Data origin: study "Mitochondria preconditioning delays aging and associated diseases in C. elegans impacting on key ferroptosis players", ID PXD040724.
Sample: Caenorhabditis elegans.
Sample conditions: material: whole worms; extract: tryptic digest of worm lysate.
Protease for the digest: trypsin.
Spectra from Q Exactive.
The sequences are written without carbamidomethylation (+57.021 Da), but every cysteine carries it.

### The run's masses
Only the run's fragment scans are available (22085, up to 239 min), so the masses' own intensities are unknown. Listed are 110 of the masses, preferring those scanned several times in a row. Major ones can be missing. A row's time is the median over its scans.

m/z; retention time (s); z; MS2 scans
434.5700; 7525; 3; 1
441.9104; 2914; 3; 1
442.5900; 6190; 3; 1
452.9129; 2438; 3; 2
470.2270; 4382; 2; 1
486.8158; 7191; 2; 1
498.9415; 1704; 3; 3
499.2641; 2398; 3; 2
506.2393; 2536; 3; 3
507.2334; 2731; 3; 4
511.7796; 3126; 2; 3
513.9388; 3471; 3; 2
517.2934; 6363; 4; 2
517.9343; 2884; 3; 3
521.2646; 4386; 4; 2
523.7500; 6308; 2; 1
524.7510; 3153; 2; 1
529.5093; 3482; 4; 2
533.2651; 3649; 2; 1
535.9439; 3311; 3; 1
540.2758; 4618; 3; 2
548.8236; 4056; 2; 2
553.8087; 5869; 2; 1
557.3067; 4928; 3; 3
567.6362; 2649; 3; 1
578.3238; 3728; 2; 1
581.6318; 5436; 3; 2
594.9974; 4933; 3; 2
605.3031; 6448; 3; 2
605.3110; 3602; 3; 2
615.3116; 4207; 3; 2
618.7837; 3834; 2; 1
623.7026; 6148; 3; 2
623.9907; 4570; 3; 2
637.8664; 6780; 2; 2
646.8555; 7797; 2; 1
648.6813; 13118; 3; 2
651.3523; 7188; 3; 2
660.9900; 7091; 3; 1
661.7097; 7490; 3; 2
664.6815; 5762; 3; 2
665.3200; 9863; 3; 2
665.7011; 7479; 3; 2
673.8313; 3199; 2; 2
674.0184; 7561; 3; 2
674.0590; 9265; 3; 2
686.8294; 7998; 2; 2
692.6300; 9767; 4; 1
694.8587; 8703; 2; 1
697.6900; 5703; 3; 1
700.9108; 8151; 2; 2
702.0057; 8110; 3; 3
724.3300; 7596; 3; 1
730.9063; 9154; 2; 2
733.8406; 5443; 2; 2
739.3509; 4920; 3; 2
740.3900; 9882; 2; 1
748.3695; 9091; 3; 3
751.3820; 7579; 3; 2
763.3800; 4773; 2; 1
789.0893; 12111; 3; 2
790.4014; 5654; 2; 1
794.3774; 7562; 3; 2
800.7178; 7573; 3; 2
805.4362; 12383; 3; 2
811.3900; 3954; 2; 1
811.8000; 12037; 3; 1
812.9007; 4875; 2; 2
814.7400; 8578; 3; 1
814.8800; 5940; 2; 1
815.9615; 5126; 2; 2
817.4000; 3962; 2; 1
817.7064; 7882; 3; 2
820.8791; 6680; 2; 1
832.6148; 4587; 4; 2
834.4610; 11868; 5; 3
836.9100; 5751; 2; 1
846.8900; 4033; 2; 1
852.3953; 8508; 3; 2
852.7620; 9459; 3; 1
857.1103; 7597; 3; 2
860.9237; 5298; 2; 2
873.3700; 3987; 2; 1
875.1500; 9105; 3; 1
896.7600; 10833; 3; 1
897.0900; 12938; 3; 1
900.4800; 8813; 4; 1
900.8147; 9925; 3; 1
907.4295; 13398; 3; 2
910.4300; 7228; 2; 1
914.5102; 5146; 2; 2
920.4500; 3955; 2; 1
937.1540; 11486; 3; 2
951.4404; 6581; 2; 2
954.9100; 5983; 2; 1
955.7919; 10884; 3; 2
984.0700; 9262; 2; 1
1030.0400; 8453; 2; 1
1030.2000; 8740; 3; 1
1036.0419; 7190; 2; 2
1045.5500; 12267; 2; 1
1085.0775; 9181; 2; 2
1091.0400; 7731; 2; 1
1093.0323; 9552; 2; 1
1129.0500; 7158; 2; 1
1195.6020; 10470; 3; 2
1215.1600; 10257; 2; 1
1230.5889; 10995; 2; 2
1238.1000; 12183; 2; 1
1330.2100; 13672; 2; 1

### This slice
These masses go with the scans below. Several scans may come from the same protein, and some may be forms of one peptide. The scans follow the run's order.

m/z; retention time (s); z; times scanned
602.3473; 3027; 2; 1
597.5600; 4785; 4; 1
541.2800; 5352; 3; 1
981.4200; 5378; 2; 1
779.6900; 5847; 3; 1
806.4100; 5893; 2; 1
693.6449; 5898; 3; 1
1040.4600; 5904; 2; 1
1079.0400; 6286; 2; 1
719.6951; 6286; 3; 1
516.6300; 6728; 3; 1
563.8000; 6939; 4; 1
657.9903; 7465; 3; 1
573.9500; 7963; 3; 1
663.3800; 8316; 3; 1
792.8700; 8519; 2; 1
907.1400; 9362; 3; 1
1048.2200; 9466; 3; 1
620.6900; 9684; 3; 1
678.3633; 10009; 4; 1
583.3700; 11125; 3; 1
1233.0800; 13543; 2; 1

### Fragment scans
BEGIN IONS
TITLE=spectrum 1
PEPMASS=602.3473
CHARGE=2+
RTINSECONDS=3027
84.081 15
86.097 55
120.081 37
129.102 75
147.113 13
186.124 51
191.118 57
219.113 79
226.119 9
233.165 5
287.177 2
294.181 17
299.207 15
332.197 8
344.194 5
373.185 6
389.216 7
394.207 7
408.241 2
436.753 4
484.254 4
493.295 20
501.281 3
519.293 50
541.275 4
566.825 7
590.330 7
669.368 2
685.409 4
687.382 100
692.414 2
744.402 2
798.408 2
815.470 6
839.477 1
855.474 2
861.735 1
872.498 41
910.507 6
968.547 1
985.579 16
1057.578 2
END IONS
Fragment annotation:
mz,ion
147.113,y1 +K
294.181,y2 +F
519.293,y4 +PQ
590.330,y5 +A
687.382,y6 +P
344.194,y6^2
815.470,y7 +K
408.241,y7^2
872.498,y8 +G
436.753,y8^2
985.579,y9 +I
493.295,y9^2
566.825,y10^2 +F
219.113,b2 +AF
332.197,b3 +I
389.216,b4 +G
685.409,b7 +KPA
910.507,b9 +PQ
1057.578,b10 +F
129.102,y1-H2O
501.281,y4-H2O
855.474,y8-NH3
968.547,y9-NH3
191.118,a2
186.124,int(GK)
226.119,int(PQ)
299.207,int(IGK)
373.185,int(PQF)
394.207,int(PAPQ)
541.275,int(PAPQF)
84.081,K-NH3 immonium
86.097,L/I immonium
120.081,F immonium
Putative peptide: AFIGKPAPQFK (confidence 0.99)
From: Peroxiredoxin prdx-2 (prdx-2, A0A0K3AUJ9)

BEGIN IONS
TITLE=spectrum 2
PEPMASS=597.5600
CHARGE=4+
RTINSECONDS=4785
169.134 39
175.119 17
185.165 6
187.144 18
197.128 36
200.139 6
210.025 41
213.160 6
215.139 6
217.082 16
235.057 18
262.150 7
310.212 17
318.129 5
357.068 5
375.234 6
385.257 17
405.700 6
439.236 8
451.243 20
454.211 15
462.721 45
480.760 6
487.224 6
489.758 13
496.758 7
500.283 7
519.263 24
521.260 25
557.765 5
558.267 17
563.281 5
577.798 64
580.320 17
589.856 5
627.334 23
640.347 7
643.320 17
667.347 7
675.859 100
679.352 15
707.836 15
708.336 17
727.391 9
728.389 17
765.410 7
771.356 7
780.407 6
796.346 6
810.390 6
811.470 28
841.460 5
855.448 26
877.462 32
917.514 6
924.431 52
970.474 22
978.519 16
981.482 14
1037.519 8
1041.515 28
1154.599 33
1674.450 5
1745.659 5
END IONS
Fragment annotation:
mz,ion
175.119,y1 +R
262.150,y2 +S
375.234,y3 +I
640.347,y5 +HQ
855.448,y7 +TN
970.474,y8 +D
1041.515,y9 +A
521.260,y9^2
1154.599,y10 +L
577.798,y10^2
627.334,y11^2 +V
675.859,y12^2 +P
679.352,b7
810.390,b8 +M
405.700,b8^2
924.431,b9 +N
462.721,b9^2
1037.519,b10 +I
519.263,b10^2
667.347,y12-NH3^2
454.211,b9-NH3^2
169.134,int(PV-CO)
185.165,int(VL-CO)
197.128,int(PV)
213.160,int(VL)
217.082,int(DT)
310.212,int(IPV)
Putative peptide: KHGGLGEMNIPVLADTNHQISR (confidence 0.99)
From: Peroxiredoxin prdx-2 (prdx-2, A0A0K3AUJ9)

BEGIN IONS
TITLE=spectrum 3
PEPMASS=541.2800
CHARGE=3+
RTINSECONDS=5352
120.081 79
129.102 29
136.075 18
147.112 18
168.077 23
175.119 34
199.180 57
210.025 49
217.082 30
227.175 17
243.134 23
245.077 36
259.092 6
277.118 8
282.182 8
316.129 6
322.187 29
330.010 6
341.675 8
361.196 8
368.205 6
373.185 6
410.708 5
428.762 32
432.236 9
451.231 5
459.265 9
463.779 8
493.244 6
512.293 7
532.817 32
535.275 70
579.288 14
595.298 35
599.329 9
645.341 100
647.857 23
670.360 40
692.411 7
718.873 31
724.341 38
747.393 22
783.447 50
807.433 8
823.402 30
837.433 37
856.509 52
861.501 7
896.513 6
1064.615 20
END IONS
Fragment annotation:
mz,ion
175.119,y1 +R
322.187,y2 +F
451.231,y3 +E
579.288,y4 +Q
823.402,y6 +PF
645.341,y10^2
718.873,y11^2 +F
747.393,y12^2 +G
168.077,b2-H2O
316.129,b3-NH3
341.675,b6-H2O^2
535.275,precursor-H2O^3
368.205,int(PNR)
373.185,int(PFQ)
120.081,F immonium
Putative peptide: QGFPNRVPFQEFR (confidence 0.99)
From: Myosin-11 (nmy-1, Q20641)
Looks chimeric with: IIEEAPAIIASSHIR (3+, m/z 540.64): b2 227.175, y4 512.293, y5 599.329, y6 670.360, y7 783.447, y10 1064.615

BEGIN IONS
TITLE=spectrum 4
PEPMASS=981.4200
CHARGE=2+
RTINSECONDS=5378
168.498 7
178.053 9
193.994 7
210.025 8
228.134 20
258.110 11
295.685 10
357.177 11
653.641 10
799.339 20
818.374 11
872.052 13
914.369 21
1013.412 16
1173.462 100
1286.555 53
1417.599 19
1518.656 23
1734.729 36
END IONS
Fragment annotation:
mz,ion
799.339,y6
914.369,y7 +D
1173.462,y9 +CV
1286.555,y10 +I
1417.599,y11 +M
1518.656,y12 +T
1734.729,y14 +ES
228.134,b2 +VQ
357.177,b3 +E
258.110,int(QE)
Putative peptide: VQESTMICVDNSEYMR (confidence 0.99)
From: 26S proteasome non-ATPase regulatory subunit 4 (rpn-10, O61742)

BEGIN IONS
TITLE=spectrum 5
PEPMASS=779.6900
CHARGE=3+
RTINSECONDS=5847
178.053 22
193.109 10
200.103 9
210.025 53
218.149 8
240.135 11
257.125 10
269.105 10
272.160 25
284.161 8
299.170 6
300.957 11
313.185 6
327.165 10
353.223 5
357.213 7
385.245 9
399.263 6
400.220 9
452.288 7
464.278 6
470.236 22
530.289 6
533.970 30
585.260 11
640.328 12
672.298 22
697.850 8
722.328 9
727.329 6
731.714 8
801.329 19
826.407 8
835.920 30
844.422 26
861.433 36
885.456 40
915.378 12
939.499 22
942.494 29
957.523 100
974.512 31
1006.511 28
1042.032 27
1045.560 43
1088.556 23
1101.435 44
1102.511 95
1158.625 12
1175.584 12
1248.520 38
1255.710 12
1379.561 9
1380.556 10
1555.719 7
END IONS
Fragment annotation:
mz,ion
470.236,y4
585.260,y5 +D
672.298,y6 +S
801.329,y7 +E
915.378,y8 +N
1101.435,y10 +GE
1248.520,y11 +F
1379.561,y12 +M
357.213,b3 +EKV
844.422,b7
957.523,b8 +I
1088.556,b9 +M
240.135,b2-H2O
452.288,b4-H2O
826.407,b7-H2O
939.499,b8-H2O
1380.556,y12 iso1
Putative peptide: EKVLCDVIMFGENESDGHEK at M+1 (confidence 0.99)
From: 26S proteasome non-ATPase regulatory subunit 4 (rpn-10, O61742)

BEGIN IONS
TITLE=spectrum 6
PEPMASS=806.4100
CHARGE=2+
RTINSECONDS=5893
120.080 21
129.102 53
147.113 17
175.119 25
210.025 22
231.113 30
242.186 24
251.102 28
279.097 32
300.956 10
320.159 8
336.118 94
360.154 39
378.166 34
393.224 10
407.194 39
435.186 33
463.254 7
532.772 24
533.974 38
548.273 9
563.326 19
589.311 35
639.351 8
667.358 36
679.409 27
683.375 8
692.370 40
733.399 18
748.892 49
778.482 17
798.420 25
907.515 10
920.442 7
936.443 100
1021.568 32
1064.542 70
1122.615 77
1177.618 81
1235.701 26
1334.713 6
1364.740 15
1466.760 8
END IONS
Fragment annotation:
mz,ion
175.119,y1 +R
393.224,y3 +AF
563.326,y5 +GI
692.370,y6 +E
936.443,y8 +ED
1064.542,y9 +K
532.772,y9^2
1177.618,y10 +L
589.311,y10^2
667.358,y12^2 +GV
748.892,y13^2 +Y
279.097,b2 +DY
336.118,b3 +G
435.186,b4 +V
548.273,b5 +L
920.442,b8 +KED
251.102,a2
407.194,a4
242.186,int(LK)
320.159,int(YGV)
120.080,F immonium
Putative peptide: DYGVLKEDEGIAFR (confidence 0.90)
From: Peroxiredoxin prdx-2 (prdx-2, A0A0K3AUJ9)

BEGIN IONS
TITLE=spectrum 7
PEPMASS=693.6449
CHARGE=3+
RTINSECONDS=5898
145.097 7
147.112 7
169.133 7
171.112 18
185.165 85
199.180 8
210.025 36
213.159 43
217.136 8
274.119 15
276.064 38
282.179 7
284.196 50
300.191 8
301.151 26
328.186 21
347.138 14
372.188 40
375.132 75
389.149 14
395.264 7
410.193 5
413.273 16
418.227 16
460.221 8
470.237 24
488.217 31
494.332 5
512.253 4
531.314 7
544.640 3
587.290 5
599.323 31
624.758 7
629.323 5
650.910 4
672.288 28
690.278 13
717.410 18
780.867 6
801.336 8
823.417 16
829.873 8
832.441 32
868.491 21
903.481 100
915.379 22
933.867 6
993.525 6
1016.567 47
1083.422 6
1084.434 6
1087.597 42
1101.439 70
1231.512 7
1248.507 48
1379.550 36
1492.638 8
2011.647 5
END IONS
Fragment annotation:
mz,ion
147.112,y1 +K
470.237,y4 +GHE
672.288,y6 +SD
801.336,y7 +E
915.379,y8 +N
1101.439,y10 +GE
1248.507,y11 +F
624.758,y11^2
1379.550,y12 +M
690.278,y12^2
1492.638,y13 +I
213.159,b2 +VL
488.217,b4 +CD
587.290,b5 +V
1083.422,y10-H2O
185.165,a2
460.221,a4
328.186,int(DVI)
375.132,int(CDV)
389.149,int(LCD)
1084.434,y10-H2O iso1
Putative peptide: VLCDVIMFGENESDGHEK (confidence 0.99)
From: 26S proteasome non-ATPase regulatory subunit 4 (rpn-10, O61742)
Looks chimeric with: TAQAIADSVLAEAK (2+, m/z 694.37): b3 301.151, b4 372.188, y4 418.227, y5 531.314, y7 717.410, y8 832.441, y9 903.481, y11 1087.597

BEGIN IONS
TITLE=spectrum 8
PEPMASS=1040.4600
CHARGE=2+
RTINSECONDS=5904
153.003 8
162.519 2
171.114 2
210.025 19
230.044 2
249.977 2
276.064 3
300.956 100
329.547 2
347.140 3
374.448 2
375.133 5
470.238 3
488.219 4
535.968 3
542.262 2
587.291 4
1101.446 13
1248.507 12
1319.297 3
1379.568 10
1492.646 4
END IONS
Fragment annotation:
mz,ion
470.238,y4
1101.446,y10
1248.507,y11 +F
1379.568,y12 +M
1492.646,y13 +I
488.219,b4
587.291,b5 +V
375.133,int(CDV)
Putative peptide: VLCDVIMFGENESDGHEK at M+1 (confidence 0.90)
From: 26S proteasome non-ATPase regulatory subunit 4 (rpn-10, O61742)

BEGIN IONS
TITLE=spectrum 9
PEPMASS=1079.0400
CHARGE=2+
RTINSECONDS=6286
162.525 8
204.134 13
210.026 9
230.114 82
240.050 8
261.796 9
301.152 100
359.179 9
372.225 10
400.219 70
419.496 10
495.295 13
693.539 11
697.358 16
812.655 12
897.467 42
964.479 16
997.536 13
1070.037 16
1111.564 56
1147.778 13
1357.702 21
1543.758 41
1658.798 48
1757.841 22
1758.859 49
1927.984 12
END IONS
Fragment annotation:
mz,ion
204.134,y2 +GK
495.295,y4 +YK
697.358,y6 +SD
897.467,y8 +SL
1111.564,y10 +DV
1357.702,y12 +FV
1543.758,y14 +GE
1658.798,y15 +D
1757.841,y16 +V
1927.984,y18 +AV
964.479,y18^2
230.114,b2 +TQ
301.152,b3 +A
400.219,b4 +V
372.225,a4
1070.037,precursor-H2O^2
Putative peptide: TQAVVDGEFVDVSLSDYKGK (confidence 0.99)
From: Peroxiredoxin prdx-2 (prdx-2, A0A0K3AUJ9)

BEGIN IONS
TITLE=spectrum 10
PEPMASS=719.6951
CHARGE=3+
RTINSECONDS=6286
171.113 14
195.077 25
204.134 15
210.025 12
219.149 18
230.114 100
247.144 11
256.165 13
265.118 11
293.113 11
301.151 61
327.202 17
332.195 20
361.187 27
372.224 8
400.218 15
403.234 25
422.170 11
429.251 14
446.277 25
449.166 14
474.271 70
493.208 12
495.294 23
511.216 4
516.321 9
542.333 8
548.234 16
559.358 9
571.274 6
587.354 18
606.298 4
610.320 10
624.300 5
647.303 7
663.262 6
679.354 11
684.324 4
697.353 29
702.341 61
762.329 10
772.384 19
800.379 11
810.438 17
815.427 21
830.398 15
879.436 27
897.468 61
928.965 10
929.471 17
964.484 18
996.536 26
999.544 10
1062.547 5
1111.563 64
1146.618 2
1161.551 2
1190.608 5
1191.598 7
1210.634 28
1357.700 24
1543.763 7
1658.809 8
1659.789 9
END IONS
Same neutral mass as scan 9, in a different charge state and at about the same time. The peaks in common include scan 9's y2, y4, y6, y8, y10, y12, y14 and y18^2.
Fragment annotation:
mz,ion
204.134,y2 +GK
495.294,y4 +YK
610.320,y5 +D
697.353,y6 +S
810.438,y7 +L
897.468,y8 +S
996.536,y9 +V
1111.563,y10 +D
1210.634,y11 +V
1357.700,y12 +F
679.354,y12^2
1543.763,y14 +GE
772.384,y14^2
879.436,y16^2 +VD
928.965,y17^2 +V
964.484,y18^2 +A
230.114,b2 +TQ
301.151,b3 +A
400.218,b4 +V
800.379,b8
1161.551,b11 +FVD
372.224,a4
171.113,int(AV)
219.149,int(FV-CO)
247.144,int(FV)
449.166,int(DGEF)
929.471,y17^2 iso1
Putative peptide: TQAVVDGEFVDVSLSDYKGK (confidence 0.99)
From: Peroxiredoxin prdx-2 (prdx-2, A0A0K3AUJ9)

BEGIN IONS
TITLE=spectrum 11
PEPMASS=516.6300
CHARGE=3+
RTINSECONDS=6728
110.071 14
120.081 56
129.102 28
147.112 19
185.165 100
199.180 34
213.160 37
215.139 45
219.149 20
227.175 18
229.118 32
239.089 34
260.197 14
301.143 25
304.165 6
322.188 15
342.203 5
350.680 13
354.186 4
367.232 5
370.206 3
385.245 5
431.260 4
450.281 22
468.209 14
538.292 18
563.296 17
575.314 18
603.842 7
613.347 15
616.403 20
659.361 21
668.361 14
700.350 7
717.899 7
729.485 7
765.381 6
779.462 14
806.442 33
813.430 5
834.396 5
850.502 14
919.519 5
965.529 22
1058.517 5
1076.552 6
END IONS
Fragment annotation:
mz,ion
147.112,y1 +K
260.197,y2 +L
616.403,y5 +DKL
779.462,y6 +Y
850.502,y7 +A
965.529,y8 +D
603.842,y10^2 +LQ
668.361,y11^2 +E
717.899,y12^2 +V
213.160,b2 +LV
342.203,b3 +E
129.102,y1-H2O
1076.552,y9-NH3
538.292,y9-H2O^2
659.361,y11-H2O^2
185.165,a2
Putative peptide: LVELQDAYDKLLK (confidence 0.99)
From: Myosin-11 (nmy-1, Q20641)

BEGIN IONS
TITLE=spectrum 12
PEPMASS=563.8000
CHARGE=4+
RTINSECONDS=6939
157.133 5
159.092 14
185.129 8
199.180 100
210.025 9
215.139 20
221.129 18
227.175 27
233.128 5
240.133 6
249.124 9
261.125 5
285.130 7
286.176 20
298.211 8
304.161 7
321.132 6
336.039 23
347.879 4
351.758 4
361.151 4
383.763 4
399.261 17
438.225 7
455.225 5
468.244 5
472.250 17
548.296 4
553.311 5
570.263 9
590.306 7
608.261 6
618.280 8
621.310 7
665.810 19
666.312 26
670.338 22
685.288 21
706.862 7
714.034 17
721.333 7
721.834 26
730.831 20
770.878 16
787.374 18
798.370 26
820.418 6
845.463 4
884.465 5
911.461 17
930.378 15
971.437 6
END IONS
Fragment annotation:
mz,ion
304.161,y2 +ER
570.263,y4 +HE
685.288,y5 +D
798.370,y6 +L
911.461,y7 +L
621.310,y10^2 +TTQ
770.878,y13^2 +EGL
820.418,y14^2 +V
884.465,y15^2 +K
227.175,b2 +LL
548.296,b10-NH3^2
199.180,a2
Putative peptide: LLEEKVEGLTTQLLDHEER (confidence 0.99)
From: Myosin-11 (nmy-1, Q20641)

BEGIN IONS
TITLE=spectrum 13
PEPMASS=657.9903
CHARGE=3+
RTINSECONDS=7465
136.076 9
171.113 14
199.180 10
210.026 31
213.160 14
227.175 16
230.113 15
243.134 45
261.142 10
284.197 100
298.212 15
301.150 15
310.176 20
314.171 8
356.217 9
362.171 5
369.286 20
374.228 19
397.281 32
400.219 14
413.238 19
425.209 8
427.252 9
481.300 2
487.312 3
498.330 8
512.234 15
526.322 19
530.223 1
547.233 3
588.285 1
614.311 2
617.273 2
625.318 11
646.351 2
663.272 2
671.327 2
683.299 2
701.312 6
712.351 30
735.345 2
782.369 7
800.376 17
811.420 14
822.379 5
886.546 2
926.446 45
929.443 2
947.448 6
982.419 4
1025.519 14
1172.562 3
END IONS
Against scan 10, this peptide measures about 185.11 Da lighter. The peaks in common include scan 10's b2, b3, b4 and b8. Shifted by that mass: that scan's y4 to 310.176 (y2 here), y6 to 512.234 (y4 here), y7 to 625.318 (y5 here), y8 to 712.351 (y6 here), y9 to 811.420 (y7 here).
Fragment annotation:
mz,ion
310.176,y2 +YK
512.234,y4 +SD
625.318,y5 +L
712.351,y6 +S
811.420,y7 +V
926.446,y8 +D
1025.519,y9 +V
230.113,b2 +TQ
301.150,b3 +A
400.219,b4 +V
614.311,b6 +VD
800.376,b8 +GE
947.448,b9 +F
782.369,b8-H2O
929.443,b9-H2O
314.171,int(VVD)
362.171,int(FVD)
136.076,Y immonium
Putative peptide: TQAVVDGEFVDVSLSDYK (confidence 0.99)
From: Peroxiredoxin prdx-2 (prdx-2, A0A0K3AUJ9)

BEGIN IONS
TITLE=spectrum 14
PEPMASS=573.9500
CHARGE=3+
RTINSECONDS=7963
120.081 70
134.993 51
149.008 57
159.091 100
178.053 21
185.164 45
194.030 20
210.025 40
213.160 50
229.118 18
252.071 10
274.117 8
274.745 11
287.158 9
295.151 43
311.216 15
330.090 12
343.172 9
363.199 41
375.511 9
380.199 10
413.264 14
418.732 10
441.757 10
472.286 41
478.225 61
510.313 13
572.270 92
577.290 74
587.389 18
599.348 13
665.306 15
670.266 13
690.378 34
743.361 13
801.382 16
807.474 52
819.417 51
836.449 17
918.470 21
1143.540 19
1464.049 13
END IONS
Fragment annotation:
mz,ion
363.199,y3 +TSR
478.225,y4 +D
577.290,y5 +V
690.378,y6 +L
819.417,y7 +E
670.266,b6-H2O
Putative peptide: ETNDEVLVELVDTSR at M+1 (confidence 0.85); ETN[Deamidated]DEVLVELVDTSR (confidence 0.05)
Either deamidation, or the instrument picked a heavier isotope.
From: Myosin-11 (nmy-1, Q20641)

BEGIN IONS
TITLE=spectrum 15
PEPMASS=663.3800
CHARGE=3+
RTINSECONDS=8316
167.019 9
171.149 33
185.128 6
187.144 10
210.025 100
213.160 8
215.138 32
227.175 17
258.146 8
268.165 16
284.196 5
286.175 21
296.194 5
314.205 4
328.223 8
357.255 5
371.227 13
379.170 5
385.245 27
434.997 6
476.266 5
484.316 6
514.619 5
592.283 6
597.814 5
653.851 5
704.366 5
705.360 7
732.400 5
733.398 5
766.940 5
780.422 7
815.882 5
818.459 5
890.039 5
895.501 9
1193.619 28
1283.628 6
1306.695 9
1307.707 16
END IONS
Fragment annotation:
mz,ion
780.422,y6
1193.619,y10
1306.695,y11 +L
653.851,y11^2
766.940,y13^2 +LL
895.501,y16^2 +SAV
286.175,b3 +VVS
258.146,y4-NH3^2
268.165,b3-H2O
171.149,a2
284.196,int(AVL)
371.227,int(SAVL)
Putative peptide: VVSAVLLLGNLEFTQEKK (confidence 0.90)
From: Myosin-11 (nmy-1, Q20641)

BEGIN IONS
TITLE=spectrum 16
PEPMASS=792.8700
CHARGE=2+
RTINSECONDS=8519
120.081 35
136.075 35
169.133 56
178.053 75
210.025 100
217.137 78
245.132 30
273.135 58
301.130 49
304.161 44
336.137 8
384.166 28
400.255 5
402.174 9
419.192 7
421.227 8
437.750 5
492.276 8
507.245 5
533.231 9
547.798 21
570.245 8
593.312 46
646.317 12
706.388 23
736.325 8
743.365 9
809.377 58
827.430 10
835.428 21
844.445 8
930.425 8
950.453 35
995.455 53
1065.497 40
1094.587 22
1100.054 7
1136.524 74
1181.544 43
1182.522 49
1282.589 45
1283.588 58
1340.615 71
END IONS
Fragment annotation:
mz,ion
593.312,y5
706.388,y6 +I
835.428,y7 +E
950.453,y8 +D
1065.497,y9 +D
1136.524,y10 +A
1283.588,y11 +F
1340.615,y12 +G
736.325,y13^2 +M
245.132,b2 +IM
217.137,a2
336.137,int(MGF)
419.192,int(SSIM)
120.081,F immonium
Putative peptide: IMGFADDEISSIMR (confidence 0.99)
From: Myosin-11 (nmy-1, Q20641)

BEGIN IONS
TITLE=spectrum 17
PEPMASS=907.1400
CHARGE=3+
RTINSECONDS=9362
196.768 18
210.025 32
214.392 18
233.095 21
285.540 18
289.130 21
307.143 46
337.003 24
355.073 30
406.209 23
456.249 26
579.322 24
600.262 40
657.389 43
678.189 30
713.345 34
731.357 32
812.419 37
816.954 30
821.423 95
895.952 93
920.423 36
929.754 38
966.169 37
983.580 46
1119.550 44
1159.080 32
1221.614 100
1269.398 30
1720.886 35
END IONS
Fragment annotation:
mz,ion
307.143,y2 +CK
406.209,y3 +V
821.423,y7
1221.614,y11
895.952,y17^2
731.357,b8
289.130,y2-H2O
600.262,b7-H2O
713.345,b8-H2O
812.419,b9-H2O
Putative peptide: EGSGSSLIVVPQGSSLTDALLQSSVCK (confidence 0.60)
From: 26S proteasome non-ATPase regulatory subunit 4 (rpn-10, O61742), if the peptide is right

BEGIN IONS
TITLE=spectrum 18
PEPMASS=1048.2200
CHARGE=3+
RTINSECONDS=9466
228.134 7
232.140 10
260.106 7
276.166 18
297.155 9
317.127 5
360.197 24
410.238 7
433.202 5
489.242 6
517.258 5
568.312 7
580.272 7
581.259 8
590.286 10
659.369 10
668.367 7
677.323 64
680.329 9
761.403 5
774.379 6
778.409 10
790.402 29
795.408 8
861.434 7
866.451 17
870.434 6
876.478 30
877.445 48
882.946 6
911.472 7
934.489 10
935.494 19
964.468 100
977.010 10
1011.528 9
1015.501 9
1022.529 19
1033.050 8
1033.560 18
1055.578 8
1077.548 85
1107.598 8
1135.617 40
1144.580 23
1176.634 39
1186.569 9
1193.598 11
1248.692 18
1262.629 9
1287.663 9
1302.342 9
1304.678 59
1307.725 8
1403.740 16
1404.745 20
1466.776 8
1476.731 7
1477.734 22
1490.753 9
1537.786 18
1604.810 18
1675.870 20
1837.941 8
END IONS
Fragment annotation:
mz,ion
232.140,y2 +GR
360.197,y3 +Q
489.242,y4 +E
590.286,y5 +T
677.323,y6 +S
790.402,y7 +L
877.445,y8 +S
964.468,y9 +S
1077.548,y10 +L
1176.634,y11 +V
1304.678,y12 +Q
1403.740,y13 +V
1490.753,y14 +S
1604.810,y15 +N
1675.870,y16 +A
795.408,b7
866.451,b8 +A
1022.529,b10 +VG
1135.617,b11 +I
568.312,b11^2
1248.692,b12 +L
668.367,b13^2 +S
1466.776,b14 +M
1537.786,b15 +A
1837.941,b18 +NSV
1033.050,b20^2 +QV
1287.663,y12-NH3
659.369,b13-H2O^2
861.434,b17-NH3^2
228.134,int(VQ)
317.127,int(MAN)
1033.560,b20^2 iso1
1404.745,y13 iso1
Putative peptide: LRANPENAVGILSMANSVQVLSSLSTEQGR at M+1 (confidence 0.99)
From: 26S proteasome non-ATPase regulatory subunit 4 (rpn-10, O61742)

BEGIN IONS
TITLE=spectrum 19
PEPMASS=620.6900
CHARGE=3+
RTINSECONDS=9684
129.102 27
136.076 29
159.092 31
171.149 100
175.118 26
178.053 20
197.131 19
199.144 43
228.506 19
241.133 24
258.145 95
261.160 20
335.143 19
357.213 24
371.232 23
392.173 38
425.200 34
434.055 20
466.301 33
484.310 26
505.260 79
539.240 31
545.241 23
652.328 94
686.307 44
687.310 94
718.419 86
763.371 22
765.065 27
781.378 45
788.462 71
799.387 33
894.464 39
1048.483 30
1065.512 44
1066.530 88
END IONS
Fragment annotation:
mz,ion
505.260,y4
652.328,y5 +F
781.378,y6 +E
894.464,y7 +L
1065.512,y9 +GN
199.144,b2 +VV
357.213,b4 +SA
129.102,y1-H2O
258.145,y2-H2O
763.371,y6-H2O
1048.483,y9-NH3
171.149,a2
371.232,int(SAVL)
Putative peptide: VVSAVLLLGNLEFTQEK (confidence 0.90)
From: Myosin-11 (nmy-1, Q20641)
Looks chimeric with: SLFSAHFPGILFFGCR (3+, m/z 619.31): y1 175.118, y3 392.173, y4 539.240, y5 686.307, y6 799.387

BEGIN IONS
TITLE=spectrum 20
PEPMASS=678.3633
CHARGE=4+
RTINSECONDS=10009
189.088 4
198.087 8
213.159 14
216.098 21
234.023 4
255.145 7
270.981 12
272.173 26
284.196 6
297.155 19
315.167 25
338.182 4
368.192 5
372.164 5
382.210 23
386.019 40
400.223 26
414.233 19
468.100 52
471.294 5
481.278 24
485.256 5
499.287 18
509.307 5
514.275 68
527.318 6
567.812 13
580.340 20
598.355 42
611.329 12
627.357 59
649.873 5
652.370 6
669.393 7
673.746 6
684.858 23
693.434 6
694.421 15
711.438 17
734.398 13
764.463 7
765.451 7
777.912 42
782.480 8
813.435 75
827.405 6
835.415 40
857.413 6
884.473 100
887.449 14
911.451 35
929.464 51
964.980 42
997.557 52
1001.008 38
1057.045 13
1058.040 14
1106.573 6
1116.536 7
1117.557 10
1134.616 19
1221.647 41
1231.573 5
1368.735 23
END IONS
Fragment annotation:
mz,ion
272.173,y2 +PR
514.275,y4 +NQ
627.357,y5 +I
813.435,y6 +W
884.473,y7 +A
997.557,y8 +L
1134.616,y9 +H
567.812,y9^2
1221.647,y10 +S
611.329,y10^2
684.858,y11^2 +F
734.398,y12^2 +V
777.912,y13^2 +S
929.464,y16^2 +STD
964.980,y17^2 +A
1057.045,y19^2 +LA
1106.573,y20^2 +V
400.223,b4
499.287,b5 +V
598.355,b6 +V
711.438,b7 +L
782.480,b8 +A
255.145,y2-NH3
382.210,b4-H2O
481.278,b5-H2O
580.340,b6-H2O
693.434,b7-H2O
764.463,b8-H2O
765.451,b8-NH3
471.294,a5
189.088,int(ST)
198.087,int(NT-H2O)
213.159,int(VL)
216.098,int(NT)
284.196,int(VLA)
297.155,int(NTV-H2O)
315.167,int(NTV)
338.182,int(SHL)
372.164,int(FSH)
414.233,int(NTVV)
Putative peptide: AINTVVLAASTDSVFSHLAWINQPR (confidence 0.99)
From: Peroxiredoxin prdx-2 (prdx-2, A0A0K3AUJ9)

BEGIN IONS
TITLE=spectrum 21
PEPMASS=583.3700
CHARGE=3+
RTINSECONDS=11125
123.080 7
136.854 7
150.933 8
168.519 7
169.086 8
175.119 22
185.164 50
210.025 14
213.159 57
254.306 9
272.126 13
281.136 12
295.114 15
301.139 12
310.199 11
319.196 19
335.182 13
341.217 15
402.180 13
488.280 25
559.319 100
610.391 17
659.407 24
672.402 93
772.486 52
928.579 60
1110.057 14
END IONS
Fragment annotation:
mz,ion
319.196,y3 +TAK
659.407,y6 +NLI
772.486,y7 +L
928.579,y9 +GV
213.159,b2 +VL
610.391,b7
185.164,a2
341.217,int(LNL)
Putative peptide: VLVLGAGPIGVLNLITAK (confidence 0.90)
From: Sorbitol dehydrogenase (CELE_R04B5.5, Q21702)

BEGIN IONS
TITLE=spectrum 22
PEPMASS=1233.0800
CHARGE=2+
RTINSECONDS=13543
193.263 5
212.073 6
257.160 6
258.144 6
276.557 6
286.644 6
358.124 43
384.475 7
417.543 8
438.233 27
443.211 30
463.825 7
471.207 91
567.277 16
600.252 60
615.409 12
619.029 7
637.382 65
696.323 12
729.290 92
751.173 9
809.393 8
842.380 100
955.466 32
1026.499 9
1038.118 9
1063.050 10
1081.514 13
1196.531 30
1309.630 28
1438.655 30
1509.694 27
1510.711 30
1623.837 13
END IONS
Fragment annotation: none made
Putative peptide: not identified

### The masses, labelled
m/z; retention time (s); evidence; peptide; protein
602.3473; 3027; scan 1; AFIGKPAPQFK; prdx-2
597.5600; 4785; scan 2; KHGGLGEMNIPVLADTNHQISR; prdx-2
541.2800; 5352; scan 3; QGFPNRVPFQEFR; nmy-1
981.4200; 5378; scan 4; VQESTMICVDNSEYMR; rpn-10
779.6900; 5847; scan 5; EKVLCDVIMFGENESDGHEK at M+1; rpn-10
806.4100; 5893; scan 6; DYGVLKEDEGIAFR; prdx-2
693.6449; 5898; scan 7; VLCDVIMFGENESDGHEK; rpn-10
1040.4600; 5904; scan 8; VLCDVIMFGENESDGHEK at M+1; rpn-10
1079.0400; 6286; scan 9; TQAVVDGEFVDVSLSDYKGK; prdx-2
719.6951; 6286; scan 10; TQAVVDGEFVDVSLSDYKGK; prdx-2
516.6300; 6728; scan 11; LVELQDAYDKLLK; nmy-1
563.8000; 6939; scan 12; LLEEKVEGLTTQLLDHEER; nmy-1
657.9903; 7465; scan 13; TQAVVDGEFVDVSLSDYK; prdx-2
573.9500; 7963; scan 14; ETNDEVLVELVDTSR at M+1; nmy-1
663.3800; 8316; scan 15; VVSAVLLLGNLEFTQEKK; nmy-1
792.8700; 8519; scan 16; IMGFADDEISSIMR; nmy-1
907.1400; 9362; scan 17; EGSGSSLIVVPQGSSLTDALLQSSVCK (uncertain); rpn-10, if the peptide is right
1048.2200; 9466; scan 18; LRANPENAVGILSMANSVQVLSSLSTEQGR at M+1; rpn-10
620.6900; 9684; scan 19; VVSAVLLLGNLEFTQEK; nmy-1
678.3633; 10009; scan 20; AINTVVLAASTDSVFSHLAWINQPR; prdx-2
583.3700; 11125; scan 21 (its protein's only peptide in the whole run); VLVLGAGPIGVLNLITAK; Sorbitol dehydrogenase (Q21702) (rests on one peptide)
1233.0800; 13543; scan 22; not assigned; -

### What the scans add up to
- Scans 1, 2, 6, 9, 10, 13 and 20: 6 peptides of Peroxiredoxin prdx-2 (prdx-2, A0A0K3AUJ9). These scans cover residues 10-40 and 71-131 of its 201 residues.
- Scans 3, 11, 12, 14, 15, 16 and 19: 7 peptides of Myosin-11 (nmy-1, Q20641). These scans cover residues 46-60, 342-373, 712-724, 986-998 and 1002-1020 of its 1963 residues.
- Scans 4, 5, 7, 8 and 18: 4 peptides of 26S proteasome non-ATPase regulatory subunit 4 (rpn-10, O61742). These scans cover residues 2-17, 41-70 and 135-154 of its 346 residues. Scan 17 may belong here too.